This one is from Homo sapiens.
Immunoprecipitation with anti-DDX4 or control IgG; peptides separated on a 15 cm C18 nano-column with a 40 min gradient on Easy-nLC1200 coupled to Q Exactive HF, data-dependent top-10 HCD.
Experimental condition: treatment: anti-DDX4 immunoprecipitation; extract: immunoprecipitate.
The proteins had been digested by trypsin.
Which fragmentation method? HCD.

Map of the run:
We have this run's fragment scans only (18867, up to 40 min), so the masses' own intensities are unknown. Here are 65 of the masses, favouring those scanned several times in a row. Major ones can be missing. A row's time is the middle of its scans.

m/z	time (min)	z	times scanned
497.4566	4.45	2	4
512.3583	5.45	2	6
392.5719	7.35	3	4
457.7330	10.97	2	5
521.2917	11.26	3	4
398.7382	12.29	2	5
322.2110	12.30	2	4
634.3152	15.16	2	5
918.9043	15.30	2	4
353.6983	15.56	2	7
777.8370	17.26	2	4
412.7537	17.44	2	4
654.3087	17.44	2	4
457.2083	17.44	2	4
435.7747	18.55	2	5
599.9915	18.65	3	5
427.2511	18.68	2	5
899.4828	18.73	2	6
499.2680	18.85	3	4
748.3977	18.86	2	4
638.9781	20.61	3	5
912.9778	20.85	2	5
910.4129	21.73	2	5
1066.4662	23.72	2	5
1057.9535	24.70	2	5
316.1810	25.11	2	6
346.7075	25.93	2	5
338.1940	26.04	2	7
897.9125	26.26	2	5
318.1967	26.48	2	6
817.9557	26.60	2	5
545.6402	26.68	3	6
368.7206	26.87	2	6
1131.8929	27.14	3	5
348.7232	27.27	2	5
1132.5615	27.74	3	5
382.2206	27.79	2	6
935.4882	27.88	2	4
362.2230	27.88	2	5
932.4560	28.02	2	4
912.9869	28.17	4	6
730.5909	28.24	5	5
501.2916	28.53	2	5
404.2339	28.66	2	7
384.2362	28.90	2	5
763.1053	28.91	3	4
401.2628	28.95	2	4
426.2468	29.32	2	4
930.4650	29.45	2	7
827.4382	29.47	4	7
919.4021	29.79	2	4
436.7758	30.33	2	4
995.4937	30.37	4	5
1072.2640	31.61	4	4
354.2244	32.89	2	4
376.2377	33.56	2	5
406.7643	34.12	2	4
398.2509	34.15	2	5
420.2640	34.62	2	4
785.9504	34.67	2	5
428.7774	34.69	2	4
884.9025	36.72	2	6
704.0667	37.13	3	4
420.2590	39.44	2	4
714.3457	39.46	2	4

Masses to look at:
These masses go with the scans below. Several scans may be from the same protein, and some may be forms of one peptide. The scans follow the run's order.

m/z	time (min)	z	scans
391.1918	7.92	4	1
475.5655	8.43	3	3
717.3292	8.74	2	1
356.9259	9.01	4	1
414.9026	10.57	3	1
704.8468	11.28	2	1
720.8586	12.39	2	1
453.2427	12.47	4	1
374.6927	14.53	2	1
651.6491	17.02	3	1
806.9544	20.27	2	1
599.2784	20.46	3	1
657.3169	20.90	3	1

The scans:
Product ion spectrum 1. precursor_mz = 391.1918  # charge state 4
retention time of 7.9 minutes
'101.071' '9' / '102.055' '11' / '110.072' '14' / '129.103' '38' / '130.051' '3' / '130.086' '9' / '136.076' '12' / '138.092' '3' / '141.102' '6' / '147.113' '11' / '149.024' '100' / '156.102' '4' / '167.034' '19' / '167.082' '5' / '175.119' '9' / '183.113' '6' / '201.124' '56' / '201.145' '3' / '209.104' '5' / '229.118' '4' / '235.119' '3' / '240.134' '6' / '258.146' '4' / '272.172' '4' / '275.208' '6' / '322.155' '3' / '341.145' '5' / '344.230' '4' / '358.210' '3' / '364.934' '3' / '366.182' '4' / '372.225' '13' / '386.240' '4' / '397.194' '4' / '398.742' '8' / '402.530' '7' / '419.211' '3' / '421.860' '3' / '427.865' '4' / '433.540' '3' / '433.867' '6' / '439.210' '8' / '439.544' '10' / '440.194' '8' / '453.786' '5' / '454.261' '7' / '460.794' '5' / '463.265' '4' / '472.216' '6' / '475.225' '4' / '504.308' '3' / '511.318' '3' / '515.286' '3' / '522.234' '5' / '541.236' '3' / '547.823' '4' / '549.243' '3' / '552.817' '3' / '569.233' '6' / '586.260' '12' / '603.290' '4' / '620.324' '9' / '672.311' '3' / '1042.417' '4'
Candidate: DLQGRDEQSEEKK
Posterior probability: 99%
Fragment assignments: 101.07 = imm(Q) | 102.06 = imm(E) | 129.10 = y1-H2O | 130.09 = y1-NH3 | 147.11 = y1 | 201.12 = a2 | 229.12 = b2 | 258.15 = y4-H2O²⁺ | 275.21 = y2 | 366.18 = y6-NH3²⁺ | 386.24 = y3-H2O | 402.53 = y10³⁺ | 515.29 = y4-H2O | 603.29 = y10²⁺ | 620.32 = y5

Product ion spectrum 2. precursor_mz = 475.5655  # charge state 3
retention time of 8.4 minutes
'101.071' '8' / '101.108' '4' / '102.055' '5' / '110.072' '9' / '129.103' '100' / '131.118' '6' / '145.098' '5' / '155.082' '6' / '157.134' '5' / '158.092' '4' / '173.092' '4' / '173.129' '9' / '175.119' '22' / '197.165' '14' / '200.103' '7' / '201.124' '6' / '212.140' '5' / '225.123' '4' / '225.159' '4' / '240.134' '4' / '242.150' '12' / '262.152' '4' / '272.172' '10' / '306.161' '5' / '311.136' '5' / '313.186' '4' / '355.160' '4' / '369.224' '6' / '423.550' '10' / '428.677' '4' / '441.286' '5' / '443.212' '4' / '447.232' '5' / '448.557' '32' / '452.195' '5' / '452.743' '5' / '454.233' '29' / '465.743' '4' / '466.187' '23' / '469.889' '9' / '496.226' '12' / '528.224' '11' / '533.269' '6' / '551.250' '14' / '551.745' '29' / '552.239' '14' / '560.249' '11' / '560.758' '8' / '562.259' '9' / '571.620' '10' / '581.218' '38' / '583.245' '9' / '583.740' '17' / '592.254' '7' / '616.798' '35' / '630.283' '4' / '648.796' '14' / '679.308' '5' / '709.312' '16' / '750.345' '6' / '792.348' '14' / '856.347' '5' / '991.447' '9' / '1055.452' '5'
Candidate: KLQAQM(+15.99)KDC(+57.02)MR
Posterior probability: 99%
Fragment assignments: 101.07 = imm(Q) | 101.11 = a1 | 158.09 = y1-NH3 | 175.12 = y1 | 212.14 = b4-H2O²⁺ | 225.16 = b2-NH3 | 306.16 = y2 | 313.19 = internal LQA | 355.16 = y5²⁺ | 428.68 = y6²⁺ | 441.29 = b4 | 454.23 = precursor-CH4SO³⁺ | 466.19 = y3 | 469.89 = precursor-NH3³⁺ | 496.23 = y8-CH4SO²⁺ | 528.22 = y8²⁺ | 581.22 = y4 | 583.25 = y9-H2O²⁺ | 583.74 = y9-NH3²⁺ | 592.25 = y9²⁺ | 616.80 = y10-CH4SO²⁺ | 648.80 = y10²⁺ | 709.31 = y5 | 792.35 = y6-CH4SO | 856.35 = y6 | 991.45 = y8-CH4SO | 1055.45 = y8

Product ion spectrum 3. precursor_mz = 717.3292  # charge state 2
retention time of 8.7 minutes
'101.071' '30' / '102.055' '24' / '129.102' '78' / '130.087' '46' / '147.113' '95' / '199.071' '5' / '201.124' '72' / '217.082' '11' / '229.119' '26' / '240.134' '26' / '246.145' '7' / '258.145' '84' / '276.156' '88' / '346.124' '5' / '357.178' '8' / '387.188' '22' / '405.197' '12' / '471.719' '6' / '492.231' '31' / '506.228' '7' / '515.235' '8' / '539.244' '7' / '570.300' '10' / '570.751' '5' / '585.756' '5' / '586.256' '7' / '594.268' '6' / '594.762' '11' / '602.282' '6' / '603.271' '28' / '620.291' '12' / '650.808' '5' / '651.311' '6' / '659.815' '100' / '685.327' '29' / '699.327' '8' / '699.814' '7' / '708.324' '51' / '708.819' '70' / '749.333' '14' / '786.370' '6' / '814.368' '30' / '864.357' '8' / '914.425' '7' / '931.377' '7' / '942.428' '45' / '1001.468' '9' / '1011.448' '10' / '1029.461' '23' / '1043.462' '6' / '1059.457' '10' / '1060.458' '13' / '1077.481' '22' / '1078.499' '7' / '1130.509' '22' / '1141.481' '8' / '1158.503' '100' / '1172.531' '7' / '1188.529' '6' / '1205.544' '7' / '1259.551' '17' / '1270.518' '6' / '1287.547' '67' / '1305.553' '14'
Compared with scan 1, the neutral mass is about 128.09 Da lighter. The peaks in common include scan 1's b2 and y1. Moved by the same mass, divided by the ion's charge: that scan's y5 to 492.23 (y4 here), y10²⁺ to 539.24 (y9²⁺ here).
Candidate: DLQGRDEQSEEK
Posterior probability: 99%
Fragment assignments: 101.07 = imm(Q) | 102.06 = imm(E) | 129.10 = y1-H2O | 130.09 = y1-NH3 | 147.11 = y1 | 199.07 = internal SE-H2O | 201.12 = a2 | 217.08 = internal SE | 229.12 = b2 | 258.15 = y2-H2O | 276.16 = y2 | 346.12 = internal SEE | 357.18 = b3 | 387.19 = y3-H2O | 405.20 = y3 | 471.72 = b8²⁺ | 492.23 = y4 | 506.23 = b9-H2O²⁺ | 515.24 = b9²⁺ | 539.24 = y9²⁺ | 570.30 = b5 | 570.75 = b10-H2O²⁺ | 594.27 = y10-H2O²⁺ | 594.76 = y10-NH3²⁺ | 602.28 = y5-H2O | 603.27 = y10²⁺ | 620.29 = y5 | 650.81 = y11-H2O²⁺ | 651.31 = y11-H2O²⁺ iso1 | 659.82 = y11²⁺ | 685.33 = b6 | 708.32 = precursor-H2O²⁺ | 708.82 = precursor-NH3²⁺ | 749.33 = y6 | 786.37 = a7 | 814.37 = b7 | 864.36 = y7 | 942.43 = b8 | 1001.47 = a9 | 1011.45 = b9-H2O | 1029.46 = b9 | 1060.46 = y9-NH3 | 1077.48 = y9 | 1130.51 = a10 | 1141.48 = b10-NH3 | 1158.50 = b10 | 1205.54 = y10 | 1259.55 = a11 | 1270.52 = b11-NH3 | 1287.55 = b11

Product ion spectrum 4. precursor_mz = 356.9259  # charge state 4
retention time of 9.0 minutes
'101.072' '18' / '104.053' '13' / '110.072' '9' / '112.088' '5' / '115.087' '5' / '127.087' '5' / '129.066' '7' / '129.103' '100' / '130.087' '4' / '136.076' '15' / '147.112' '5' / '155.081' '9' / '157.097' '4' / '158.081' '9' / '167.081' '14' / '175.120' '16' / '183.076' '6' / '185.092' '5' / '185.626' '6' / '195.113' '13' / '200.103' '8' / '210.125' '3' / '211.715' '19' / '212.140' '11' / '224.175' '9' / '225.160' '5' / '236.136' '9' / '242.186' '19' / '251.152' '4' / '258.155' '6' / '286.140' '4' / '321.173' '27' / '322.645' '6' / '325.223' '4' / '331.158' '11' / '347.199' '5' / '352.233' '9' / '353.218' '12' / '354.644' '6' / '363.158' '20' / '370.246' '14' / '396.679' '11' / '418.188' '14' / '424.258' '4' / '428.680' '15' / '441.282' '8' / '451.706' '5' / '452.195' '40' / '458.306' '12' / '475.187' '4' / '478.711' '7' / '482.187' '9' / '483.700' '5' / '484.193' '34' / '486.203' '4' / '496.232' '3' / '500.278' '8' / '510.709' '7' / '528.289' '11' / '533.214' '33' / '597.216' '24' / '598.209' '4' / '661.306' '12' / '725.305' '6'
The same neutral mass as scan 2, at another charge. A modification may sit on another residue here, which would move the fragments between the two sites. Shared peaks include that scan's b4, y1 and y6²⁺.
Candidate: KLQAQMKDC(+57.02)M(+15.99)R
Posterior probability: 99%
Fragment assignments: 101.07 = imm(Q) | 104.05 = imm(M) | 112.09 = imm(R-NH3) | 175.12 = y1 | 185.63 = b3²⁺ | 212.14 = b4-H2O²⁺ | 224.18 = b2-H2O | 225.16 = b2-NH3 | 242.19 = b2 | 258.16 = y2-CH4SO | 331.16 = y5-CH4SO²⁺ | 352.23 = b3-H2O | 353.22 = b3-NH3 | 354.64 = y5-NH3²⁺ | 363.16 = y5²⁺ | 370.25 = b3 | 396.68 = y6-CH4SO²⁺ | 418.19 = y3-CH4SO | 424.26 = b4-NH3 | 428.68 = y6²⁺ | 441.28 = b4 | 482.19 = y3 | 483.70 = y7-H2O²⁺ | 484.19 = y7-NH3²⁺ | 533.21 = y4-CH4SO | 597.22 = y4 | 661.31 = y5-CH4SO | 725.31 = y5

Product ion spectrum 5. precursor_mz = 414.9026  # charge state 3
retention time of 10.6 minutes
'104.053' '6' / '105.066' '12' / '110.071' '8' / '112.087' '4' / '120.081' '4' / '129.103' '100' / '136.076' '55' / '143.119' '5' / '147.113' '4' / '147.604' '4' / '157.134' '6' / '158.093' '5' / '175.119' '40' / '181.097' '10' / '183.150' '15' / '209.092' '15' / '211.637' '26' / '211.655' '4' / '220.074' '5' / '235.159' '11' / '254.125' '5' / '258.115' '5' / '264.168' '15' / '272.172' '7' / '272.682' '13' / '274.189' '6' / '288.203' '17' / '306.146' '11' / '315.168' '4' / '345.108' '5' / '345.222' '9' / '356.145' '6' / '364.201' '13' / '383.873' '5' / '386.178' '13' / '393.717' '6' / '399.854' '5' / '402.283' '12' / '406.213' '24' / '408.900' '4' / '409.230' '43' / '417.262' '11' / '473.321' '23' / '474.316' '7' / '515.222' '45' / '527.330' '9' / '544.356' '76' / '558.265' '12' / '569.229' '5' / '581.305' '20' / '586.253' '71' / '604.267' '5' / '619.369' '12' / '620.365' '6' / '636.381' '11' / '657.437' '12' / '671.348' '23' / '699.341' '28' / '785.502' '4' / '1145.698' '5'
Candidate: NRDEAIKQLR
Posterior probability: 99%
Fragment assignments: 112.09 = imm(R-NH3) | 158.09 = y1-NH3 | 175.12 = y1 | 254.13 = b2-NH3 | 258.12 = b4²⁺ | 264.17 = y4-NH3²⁺ | 272.68 = y4²⁺ | 288.20 = y2 | 386.18 = b3 | 408.90 = precursor-H2O³⁺ | 409.23 = precursor-NH3³⁺ | 515.22 = b4 | 527.33 = y4-NH3 | 544.36 = y4 | 558.27 = a5 | 569.23 = b5-NH3 | 586.25 = b5 | 657.44 = y5 | 671.35 = a6 | 699.34 = b6

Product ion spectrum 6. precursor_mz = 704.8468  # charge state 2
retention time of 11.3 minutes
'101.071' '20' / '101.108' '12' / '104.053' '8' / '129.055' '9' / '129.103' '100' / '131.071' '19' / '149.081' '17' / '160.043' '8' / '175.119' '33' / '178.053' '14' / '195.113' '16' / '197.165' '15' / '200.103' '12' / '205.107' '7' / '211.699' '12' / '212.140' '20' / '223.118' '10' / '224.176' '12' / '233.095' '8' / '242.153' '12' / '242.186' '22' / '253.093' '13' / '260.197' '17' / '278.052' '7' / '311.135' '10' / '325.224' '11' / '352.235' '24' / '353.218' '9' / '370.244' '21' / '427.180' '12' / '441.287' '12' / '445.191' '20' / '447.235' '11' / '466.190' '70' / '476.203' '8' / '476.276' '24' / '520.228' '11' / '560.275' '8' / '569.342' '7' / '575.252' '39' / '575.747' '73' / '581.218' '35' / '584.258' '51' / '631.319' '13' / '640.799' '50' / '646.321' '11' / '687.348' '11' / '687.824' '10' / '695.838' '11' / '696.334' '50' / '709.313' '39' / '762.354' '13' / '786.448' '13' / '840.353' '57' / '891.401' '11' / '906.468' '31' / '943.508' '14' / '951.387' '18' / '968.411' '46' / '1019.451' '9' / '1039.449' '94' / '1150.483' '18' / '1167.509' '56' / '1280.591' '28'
Relative to scan 4, this peptide measures about 16.00 Da lighter. Recurring here: that scan's b2, b3, b4 and y1. Shifted by that mass: that scan's y3 to 466.19, y4 to 581.22, y5 to 709.31.
Candidate: KLQAQMKDC(+57.02)MR
Posterior probability: 99%
Fragment assignments: 101.07 = imm(Q) | 101.11 = a1 | 104.05 = imm(M) | 175.12 = y1 | 200.10 = internal QA | 224.18 = b2-H2O | 242.19 = b2 | 352.24 = b3-H2O | 353.22 = b3-NH3 | 370.24 = b3 | 441.29 = b4 | 466.19 = y3 | 520.23 = y8²⁺ | 569.34 = b5 | 575.25 = y9-H2O²⁺ | 575.75 = y9-NH3²⁺ | 581.22 = y4 | 584.26 = y9²⁺ | 640.80 = y10²⁺ | 695.84 = precursor-H2O²⁺ | 696.33 = precursor-NH3²⁺ | 709.31 = y5 | 840.35 = y6 | 943.51 = b8 | 951.39 = y7-NH3 | 968.41 = y7 | 1039.45 = y8 | 1150.48 = y9-NH3 | 1167.51 = y9 | 1280.59 = y10

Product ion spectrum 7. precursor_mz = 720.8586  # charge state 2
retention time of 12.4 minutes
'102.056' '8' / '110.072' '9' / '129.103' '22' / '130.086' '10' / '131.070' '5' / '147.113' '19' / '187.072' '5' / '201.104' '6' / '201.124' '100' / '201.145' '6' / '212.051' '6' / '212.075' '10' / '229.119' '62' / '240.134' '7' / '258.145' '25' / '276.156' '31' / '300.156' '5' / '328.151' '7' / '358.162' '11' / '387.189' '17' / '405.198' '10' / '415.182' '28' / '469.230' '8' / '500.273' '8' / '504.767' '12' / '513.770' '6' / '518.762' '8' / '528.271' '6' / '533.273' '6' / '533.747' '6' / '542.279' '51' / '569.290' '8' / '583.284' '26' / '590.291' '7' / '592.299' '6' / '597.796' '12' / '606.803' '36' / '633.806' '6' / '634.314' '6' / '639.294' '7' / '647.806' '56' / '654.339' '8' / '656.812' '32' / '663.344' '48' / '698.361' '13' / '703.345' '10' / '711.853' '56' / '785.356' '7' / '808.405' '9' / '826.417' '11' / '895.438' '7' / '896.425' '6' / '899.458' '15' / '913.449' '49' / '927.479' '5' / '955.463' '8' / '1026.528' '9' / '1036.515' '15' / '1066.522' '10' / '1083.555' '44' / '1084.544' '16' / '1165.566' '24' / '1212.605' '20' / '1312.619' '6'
Candidate: DLEGLSQRHEEK
Posterior probability: 99%
Fragment assignments: 102.06 = imm(E) | 110.07 = imm(H) | 129.10 = y1-H2O | 130.09 = y1-NH3 | 147.11 = y1 | 187.07 = internal EG | 201.12 = a2 | 229.12 = b2 | 258.15 = y2-H2O | 276.16 = y2 | 300.16 = internal LEG | 358.16 = b3 | 387.19 = y3-H2O | 405.20 = y3 | 415.18 = b4 | 500.27 = a5 | 504.77 = y8-H2O²⁺ | 513.77 = y8²⁺ | 518.76 = b9²⁺ | 528.27 = b5 | 533.27 = y9-H2O²⁺ | 542.28 = y9²⁺ | 583.28 = b10²⁺ | 597.80 = y10-H2O²⁺ | 606.80 = y10²⁺ | 639.29 = b11-NH3²⁺ | 647.81 = b11²⁺ | 654.34 = y11-H2O²⁺ | 663.34 = y11²⁺ | 698.36 = y5 | 711.85 = precursor-H2O²⁺ | 808.41 = y6-H2O | 826.42 = y6 | 895.44 = y7-H2O | 896.43 = y7-NH3 | 899.46 = b8 | 913.45 = y7 | 1026.53 = y8 | 1036.52 = b9 | 1066.52 = y9-NH3 | 1083.56 = y9 | 1165.57 = b10 | 1212.61 = y10

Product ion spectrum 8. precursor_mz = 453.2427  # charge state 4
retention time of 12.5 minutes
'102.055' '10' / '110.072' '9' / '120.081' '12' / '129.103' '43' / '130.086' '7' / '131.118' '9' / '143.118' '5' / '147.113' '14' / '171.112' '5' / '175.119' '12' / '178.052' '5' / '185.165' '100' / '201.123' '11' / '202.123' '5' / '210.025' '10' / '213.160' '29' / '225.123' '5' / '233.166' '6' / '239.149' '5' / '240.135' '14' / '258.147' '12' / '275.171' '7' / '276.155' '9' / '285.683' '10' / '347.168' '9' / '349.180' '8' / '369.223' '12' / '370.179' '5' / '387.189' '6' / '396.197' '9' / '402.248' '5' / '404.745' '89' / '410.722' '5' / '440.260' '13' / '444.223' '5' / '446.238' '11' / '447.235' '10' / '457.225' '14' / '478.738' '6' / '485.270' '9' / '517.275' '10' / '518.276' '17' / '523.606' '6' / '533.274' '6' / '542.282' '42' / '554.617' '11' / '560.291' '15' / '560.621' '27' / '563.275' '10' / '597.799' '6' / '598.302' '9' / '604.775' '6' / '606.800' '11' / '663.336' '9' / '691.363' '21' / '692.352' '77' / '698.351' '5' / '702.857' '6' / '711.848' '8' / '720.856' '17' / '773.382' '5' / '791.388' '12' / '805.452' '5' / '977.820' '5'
Against scan 7, this peptide measures about 369.24 Da heavier. Shared peaks include that scan's y1, y2, y5, y9²⁺, y10²⁺ and y11²⁺.
Candidate: LQKDLEGLSQRHEEK
Posterior probability: 99%
Fragment assignments: 102.06 = imm(E) | 110.07 = imm(H) | 129.10 = y1-H2O | 130.09 = y1-NH3 | 147.11 = y1 | 225.12 = b2-NH3 | 258.15 = y2-H2O | 276.16 = y2 | 387.19 = y3-H2O | 457.23 = y7²⁺ | 485.27 = b4 | 523.61 = y13³⁺ | 533.27 = y9-H2O²⁺ | 542.28 = y9²⁺ | 597.80 = y10-H2O²⁺ | 606.80 = y10²⁺ | 663.34 = y11²⁺ | 698.35 = y5 | 711.85 = y12-H2O²⁺ | 720.86 = y12²⁺

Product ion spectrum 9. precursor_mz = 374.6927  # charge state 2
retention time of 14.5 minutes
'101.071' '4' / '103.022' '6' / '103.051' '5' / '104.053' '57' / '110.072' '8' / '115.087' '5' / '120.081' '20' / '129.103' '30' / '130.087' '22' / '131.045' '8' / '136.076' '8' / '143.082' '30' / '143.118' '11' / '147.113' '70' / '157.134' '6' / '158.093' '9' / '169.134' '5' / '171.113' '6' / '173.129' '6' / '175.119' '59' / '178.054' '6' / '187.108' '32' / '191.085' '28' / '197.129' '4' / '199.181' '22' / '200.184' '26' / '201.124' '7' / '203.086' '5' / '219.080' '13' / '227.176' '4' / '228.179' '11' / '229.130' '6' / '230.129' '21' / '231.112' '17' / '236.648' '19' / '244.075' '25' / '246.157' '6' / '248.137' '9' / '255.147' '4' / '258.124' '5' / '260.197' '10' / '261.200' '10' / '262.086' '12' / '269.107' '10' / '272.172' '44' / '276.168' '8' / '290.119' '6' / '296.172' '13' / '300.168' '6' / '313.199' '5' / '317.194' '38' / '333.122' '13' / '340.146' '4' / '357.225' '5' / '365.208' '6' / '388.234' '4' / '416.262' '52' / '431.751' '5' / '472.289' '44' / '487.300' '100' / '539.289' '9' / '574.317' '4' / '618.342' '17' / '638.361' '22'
Candidate: (+43.01)-SMAVAAR
Posterior probability: 90%
Fragment assignments: 103.05 = a1 | 104.05 = imm(M) | 131.05 = b1 | 158.09 = y1-NH3 | 175.12 = y1 | 229.13 = y2-NH3 | 244.08 = b2-H2O | 246.16 = y2 | 262.09 = b2 | 300.17 = y3-NH3 | 317.19 = y3 | 333.12 = b3 | 416.26 = y4 | 487.30 = y5 | 618.34 = y6

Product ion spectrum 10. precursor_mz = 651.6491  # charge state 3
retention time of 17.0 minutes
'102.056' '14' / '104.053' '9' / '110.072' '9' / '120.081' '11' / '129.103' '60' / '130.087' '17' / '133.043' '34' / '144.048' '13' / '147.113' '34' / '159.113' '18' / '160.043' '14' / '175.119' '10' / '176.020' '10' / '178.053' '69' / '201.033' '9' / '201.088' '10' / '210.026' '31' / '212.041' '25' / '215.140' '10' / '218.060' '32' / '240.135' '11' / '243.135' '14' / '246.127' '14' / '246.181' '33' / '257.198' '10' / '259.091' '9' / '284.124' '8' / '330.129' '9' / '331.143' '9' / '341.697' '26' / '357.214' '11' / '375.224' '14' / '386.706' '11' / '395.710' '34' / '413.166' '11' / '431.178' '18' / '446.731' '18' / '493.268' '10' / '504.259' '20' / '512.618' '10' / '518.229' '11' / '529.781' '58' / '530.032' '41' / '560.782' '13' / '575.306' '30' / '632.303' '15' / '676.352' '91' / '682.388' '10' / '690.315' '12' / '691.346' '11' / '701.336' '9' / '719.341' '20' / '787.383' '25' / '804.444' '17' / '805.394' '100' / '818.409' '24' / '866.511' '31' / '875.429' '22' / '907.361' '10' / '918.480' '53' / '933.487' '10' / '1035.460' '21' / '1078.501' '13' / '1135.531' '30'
Candidate: KKMEDSVGC(+57.02)LETAEEVK
Posterior probability: 99%
Fragment assignments: 102.06 = imm(E) | 104.05 = imm(M) | 129.10 = b2²⁺ | 130.09 = y1-NH3 | 133.04 = imm(C(cam)) | 147.11 = y1 | 201.09 = internal AE | 215.14 = internal LE-CO | 218.06 = internal GC(+57.02) | 243.14 = internal LE | 246.18 = y2 | 257.20 = b2 | 259.09 = internal EE | 330.13 = internal AEE | 331.14 = internal GC(+57.02)L | 357.21 = y3-H2O | 375.22 = y3 | 431.18 = internal EDSV | 518.23 = b9²⁺ | 575.31 = y5 | 632.30 = b5 | 676.35 = y6 | 691.35 = a6 | 701.34 = b6-H2O | 719.34 = b6 | 787.38 = y7-H2O | 805.39 = y7 | 818.41 = b7 | 875.43 = b8 | 918.48 = y8 | 1035.46 = b9 | 1078.50 = y9 | 1135.53 = y10

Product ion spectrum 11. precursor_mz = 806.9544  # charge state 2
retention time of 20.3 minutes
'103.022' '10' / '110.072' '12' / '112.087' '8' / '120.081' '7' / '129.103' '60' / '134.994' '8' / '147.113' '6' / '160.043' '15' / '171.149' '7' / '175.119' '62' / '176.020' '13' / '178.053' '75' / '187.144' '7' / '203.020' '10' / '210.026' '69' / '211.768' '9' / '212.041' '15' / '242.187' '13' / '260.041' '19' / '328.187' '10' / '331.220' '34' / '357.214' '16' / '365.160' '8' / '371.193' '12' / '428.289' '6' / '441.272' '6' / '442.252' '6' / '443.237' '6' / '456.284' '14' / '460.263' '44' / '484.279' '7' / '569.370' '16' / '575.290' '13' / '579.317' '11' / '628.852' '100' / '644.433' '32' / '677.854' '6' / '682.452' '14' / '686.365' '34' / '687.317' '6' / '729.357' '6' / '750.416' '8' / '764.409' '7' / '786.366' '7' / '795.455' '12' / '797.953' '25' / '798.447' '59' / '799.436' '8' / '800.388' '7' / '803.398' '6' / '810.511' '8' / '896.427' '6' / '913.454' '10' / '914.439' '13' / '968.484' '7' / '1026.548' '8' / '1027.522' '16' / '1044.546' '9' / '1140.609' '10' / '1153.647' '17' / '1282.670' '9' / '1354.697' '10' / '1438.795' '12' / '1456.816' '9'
Candidate: unassigned

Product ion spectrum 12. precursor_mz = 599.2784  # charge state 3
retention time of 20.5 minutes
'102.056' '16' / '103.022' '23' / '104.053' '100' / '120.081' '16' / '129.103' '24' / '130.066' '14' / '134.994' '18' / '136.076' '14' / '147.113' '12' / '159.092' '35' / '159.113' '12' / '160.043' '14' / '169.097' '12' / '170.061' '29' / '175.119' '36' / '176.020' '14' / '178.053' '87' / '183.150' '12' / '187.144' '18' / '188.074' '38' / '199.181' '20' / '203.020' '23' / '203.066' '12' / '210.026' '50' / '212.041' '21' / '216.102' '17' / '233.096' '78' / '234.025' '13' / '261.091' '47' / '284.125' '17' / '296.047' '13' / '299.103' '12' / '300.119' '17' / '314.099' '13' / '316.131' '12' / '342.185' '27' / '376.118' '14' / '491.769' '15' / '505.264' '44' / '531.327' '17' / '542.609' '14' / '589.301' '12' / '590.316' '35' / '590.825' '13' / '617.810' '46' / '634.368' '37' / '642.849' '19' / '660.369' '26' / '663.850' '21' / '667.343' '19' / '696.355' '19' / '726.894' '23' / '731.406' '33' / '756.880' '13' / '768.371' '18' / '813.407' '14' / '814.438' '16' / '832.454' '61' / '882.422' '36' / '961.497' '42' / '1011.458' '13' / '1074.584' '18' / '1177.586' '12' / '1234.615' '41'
Candidate: MEDSVGCLETAEEVKR
Posterior probability: 99%
Fragment assignments: 102.06 = imm(E) | 104.05 = imm(M) | 175.12 = y1 | 233.10 = a2 | 261.09 = b2 | 376.12 = b3 | 531.33 = y4 | 589.30 = y10²⁺ | 617.81 = y11²⁺ | 660.37 = y5 | 667.34 = y12²⁺ | 731.41 = y6 | 768.37 = y14²⁺ | 814.44 = y7-H2O | 832.45 = y7 | 961.50 = y8 | 1074.58 = y9 | 1177.59 = y10 | 1234.62 = y11

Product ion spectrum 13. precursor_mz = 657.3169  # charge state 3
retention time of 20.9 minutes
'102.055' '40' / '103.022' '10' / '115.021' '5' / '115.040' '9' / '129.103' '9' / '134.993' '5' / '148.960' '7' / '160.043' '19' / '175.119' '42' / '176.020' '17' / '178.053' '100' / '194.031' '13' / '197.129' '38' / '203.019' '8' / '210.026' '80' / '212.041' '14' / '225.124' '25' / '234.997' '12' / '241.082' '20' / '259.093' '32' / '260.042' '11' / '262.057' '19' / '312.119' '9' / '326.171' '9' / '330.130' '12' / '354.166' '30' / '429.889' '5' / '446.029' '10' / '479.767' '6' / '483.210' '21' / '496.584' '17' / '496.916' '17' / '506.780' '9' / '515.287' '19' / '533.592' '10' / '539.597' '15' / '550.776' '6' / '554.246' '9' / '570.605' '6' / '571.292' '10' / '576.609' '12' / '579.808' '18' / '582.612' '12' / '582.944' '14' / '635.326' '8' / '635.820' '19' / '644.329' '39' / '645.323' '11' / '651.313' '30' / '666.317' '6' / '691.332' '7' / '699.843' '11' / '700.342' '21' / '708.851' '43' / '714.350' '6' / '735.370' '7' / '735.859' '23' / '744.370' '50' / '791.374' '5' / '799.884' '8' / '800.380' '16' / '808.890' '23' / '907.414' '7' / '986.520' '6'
Candidate: (-17.03)-QLEEAEEEAQRANASRR
Posterior probability: 99%
Fragment assignments: 102.06 = imm(E) | 175.12 = y1 | 197.13 = a2 | 225.12 = b2 | 241.08 = internal EE-H2O | 259.09 = internal EE | 312.12 = internal EEA-H2O | 326.17 = a3 | 330.13 = internal EEA | 354.17 = b3 | 479.77 = y8²⁺ | 483.21 = b4 | 515.29 = y9²⁺ | 539.60 = y14³⁺ | 554.25 = b5 | 571.29 = y10-NH3²⁺ | 579.81 = y10²⁺ | 582.61 = y15³⁺ | 582.94 = y15³⁺ iso1 | 635.33 = y11-H2O²⁺ | 635.82 = y11-NH3²⁺ | 644.33 = y11²⁺ | 651.31 = precursor-H2O³⁺ | 699.84 = y12-H2O²⁺ | 700.34 = y12-NH3²⁺ | 708.85 = y12²⁺ | 735.37 = y13-H2O²⁺ | 735.86 = y13-NH3²⁺ | 744.37 = y13²⁺ | 799.88 = y14-H2O²⁺ | 800.38 = y14-NH3²⁺ | 808.89 = y14²⁺

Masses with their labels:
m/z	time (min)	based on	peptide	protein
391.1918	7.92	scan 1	DLQGRDEQSEEKK	MYH9
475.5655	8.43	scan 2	KLQAQM(+15.99)KDC(+57.02)MR	MYH9
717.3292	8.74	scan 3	DLQGRDEQSEEK	MYH9
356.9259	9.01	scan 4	KLQAQMKDC(+57.02)M(+15.99)R	MYH9
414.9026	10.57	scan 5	NRDEAIKQLR	MYH9
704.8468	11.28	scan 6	KLQAQMKDC(+57.02)MR	MYH9
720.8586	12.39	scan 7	DLEGLSQRHEEK	MYH9
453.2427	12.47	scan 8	LQKDLEGLSQRHEEK	MYH9
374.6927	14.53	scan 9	(+43.01)-SMAVAAR	MYH9 (or a close relative)
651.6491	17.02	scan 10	KKMEDSVGC(+57.02)LETAEEVK	MYH9
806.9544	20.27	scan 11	unknown	-
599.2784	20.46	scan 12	MEDSVGCLETAEEVKR	MYH9
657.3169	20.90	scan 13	(-17.03)-QLEEAEEEAQRANASRR	MYH9

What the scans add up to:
- Scans 1, 2, 3, 4, 5, 6, 7, 8, 9, 10, 12 and 13: 10 peptides of Myosin-9 (MYH9, P35579). These scans cover residues 1371-1388, 1390-1404, 1572-1584, 1606-1612, 1632-1652 and 1878-1894 of its 1960 residues. 1 of the peptides could also come from a close relative.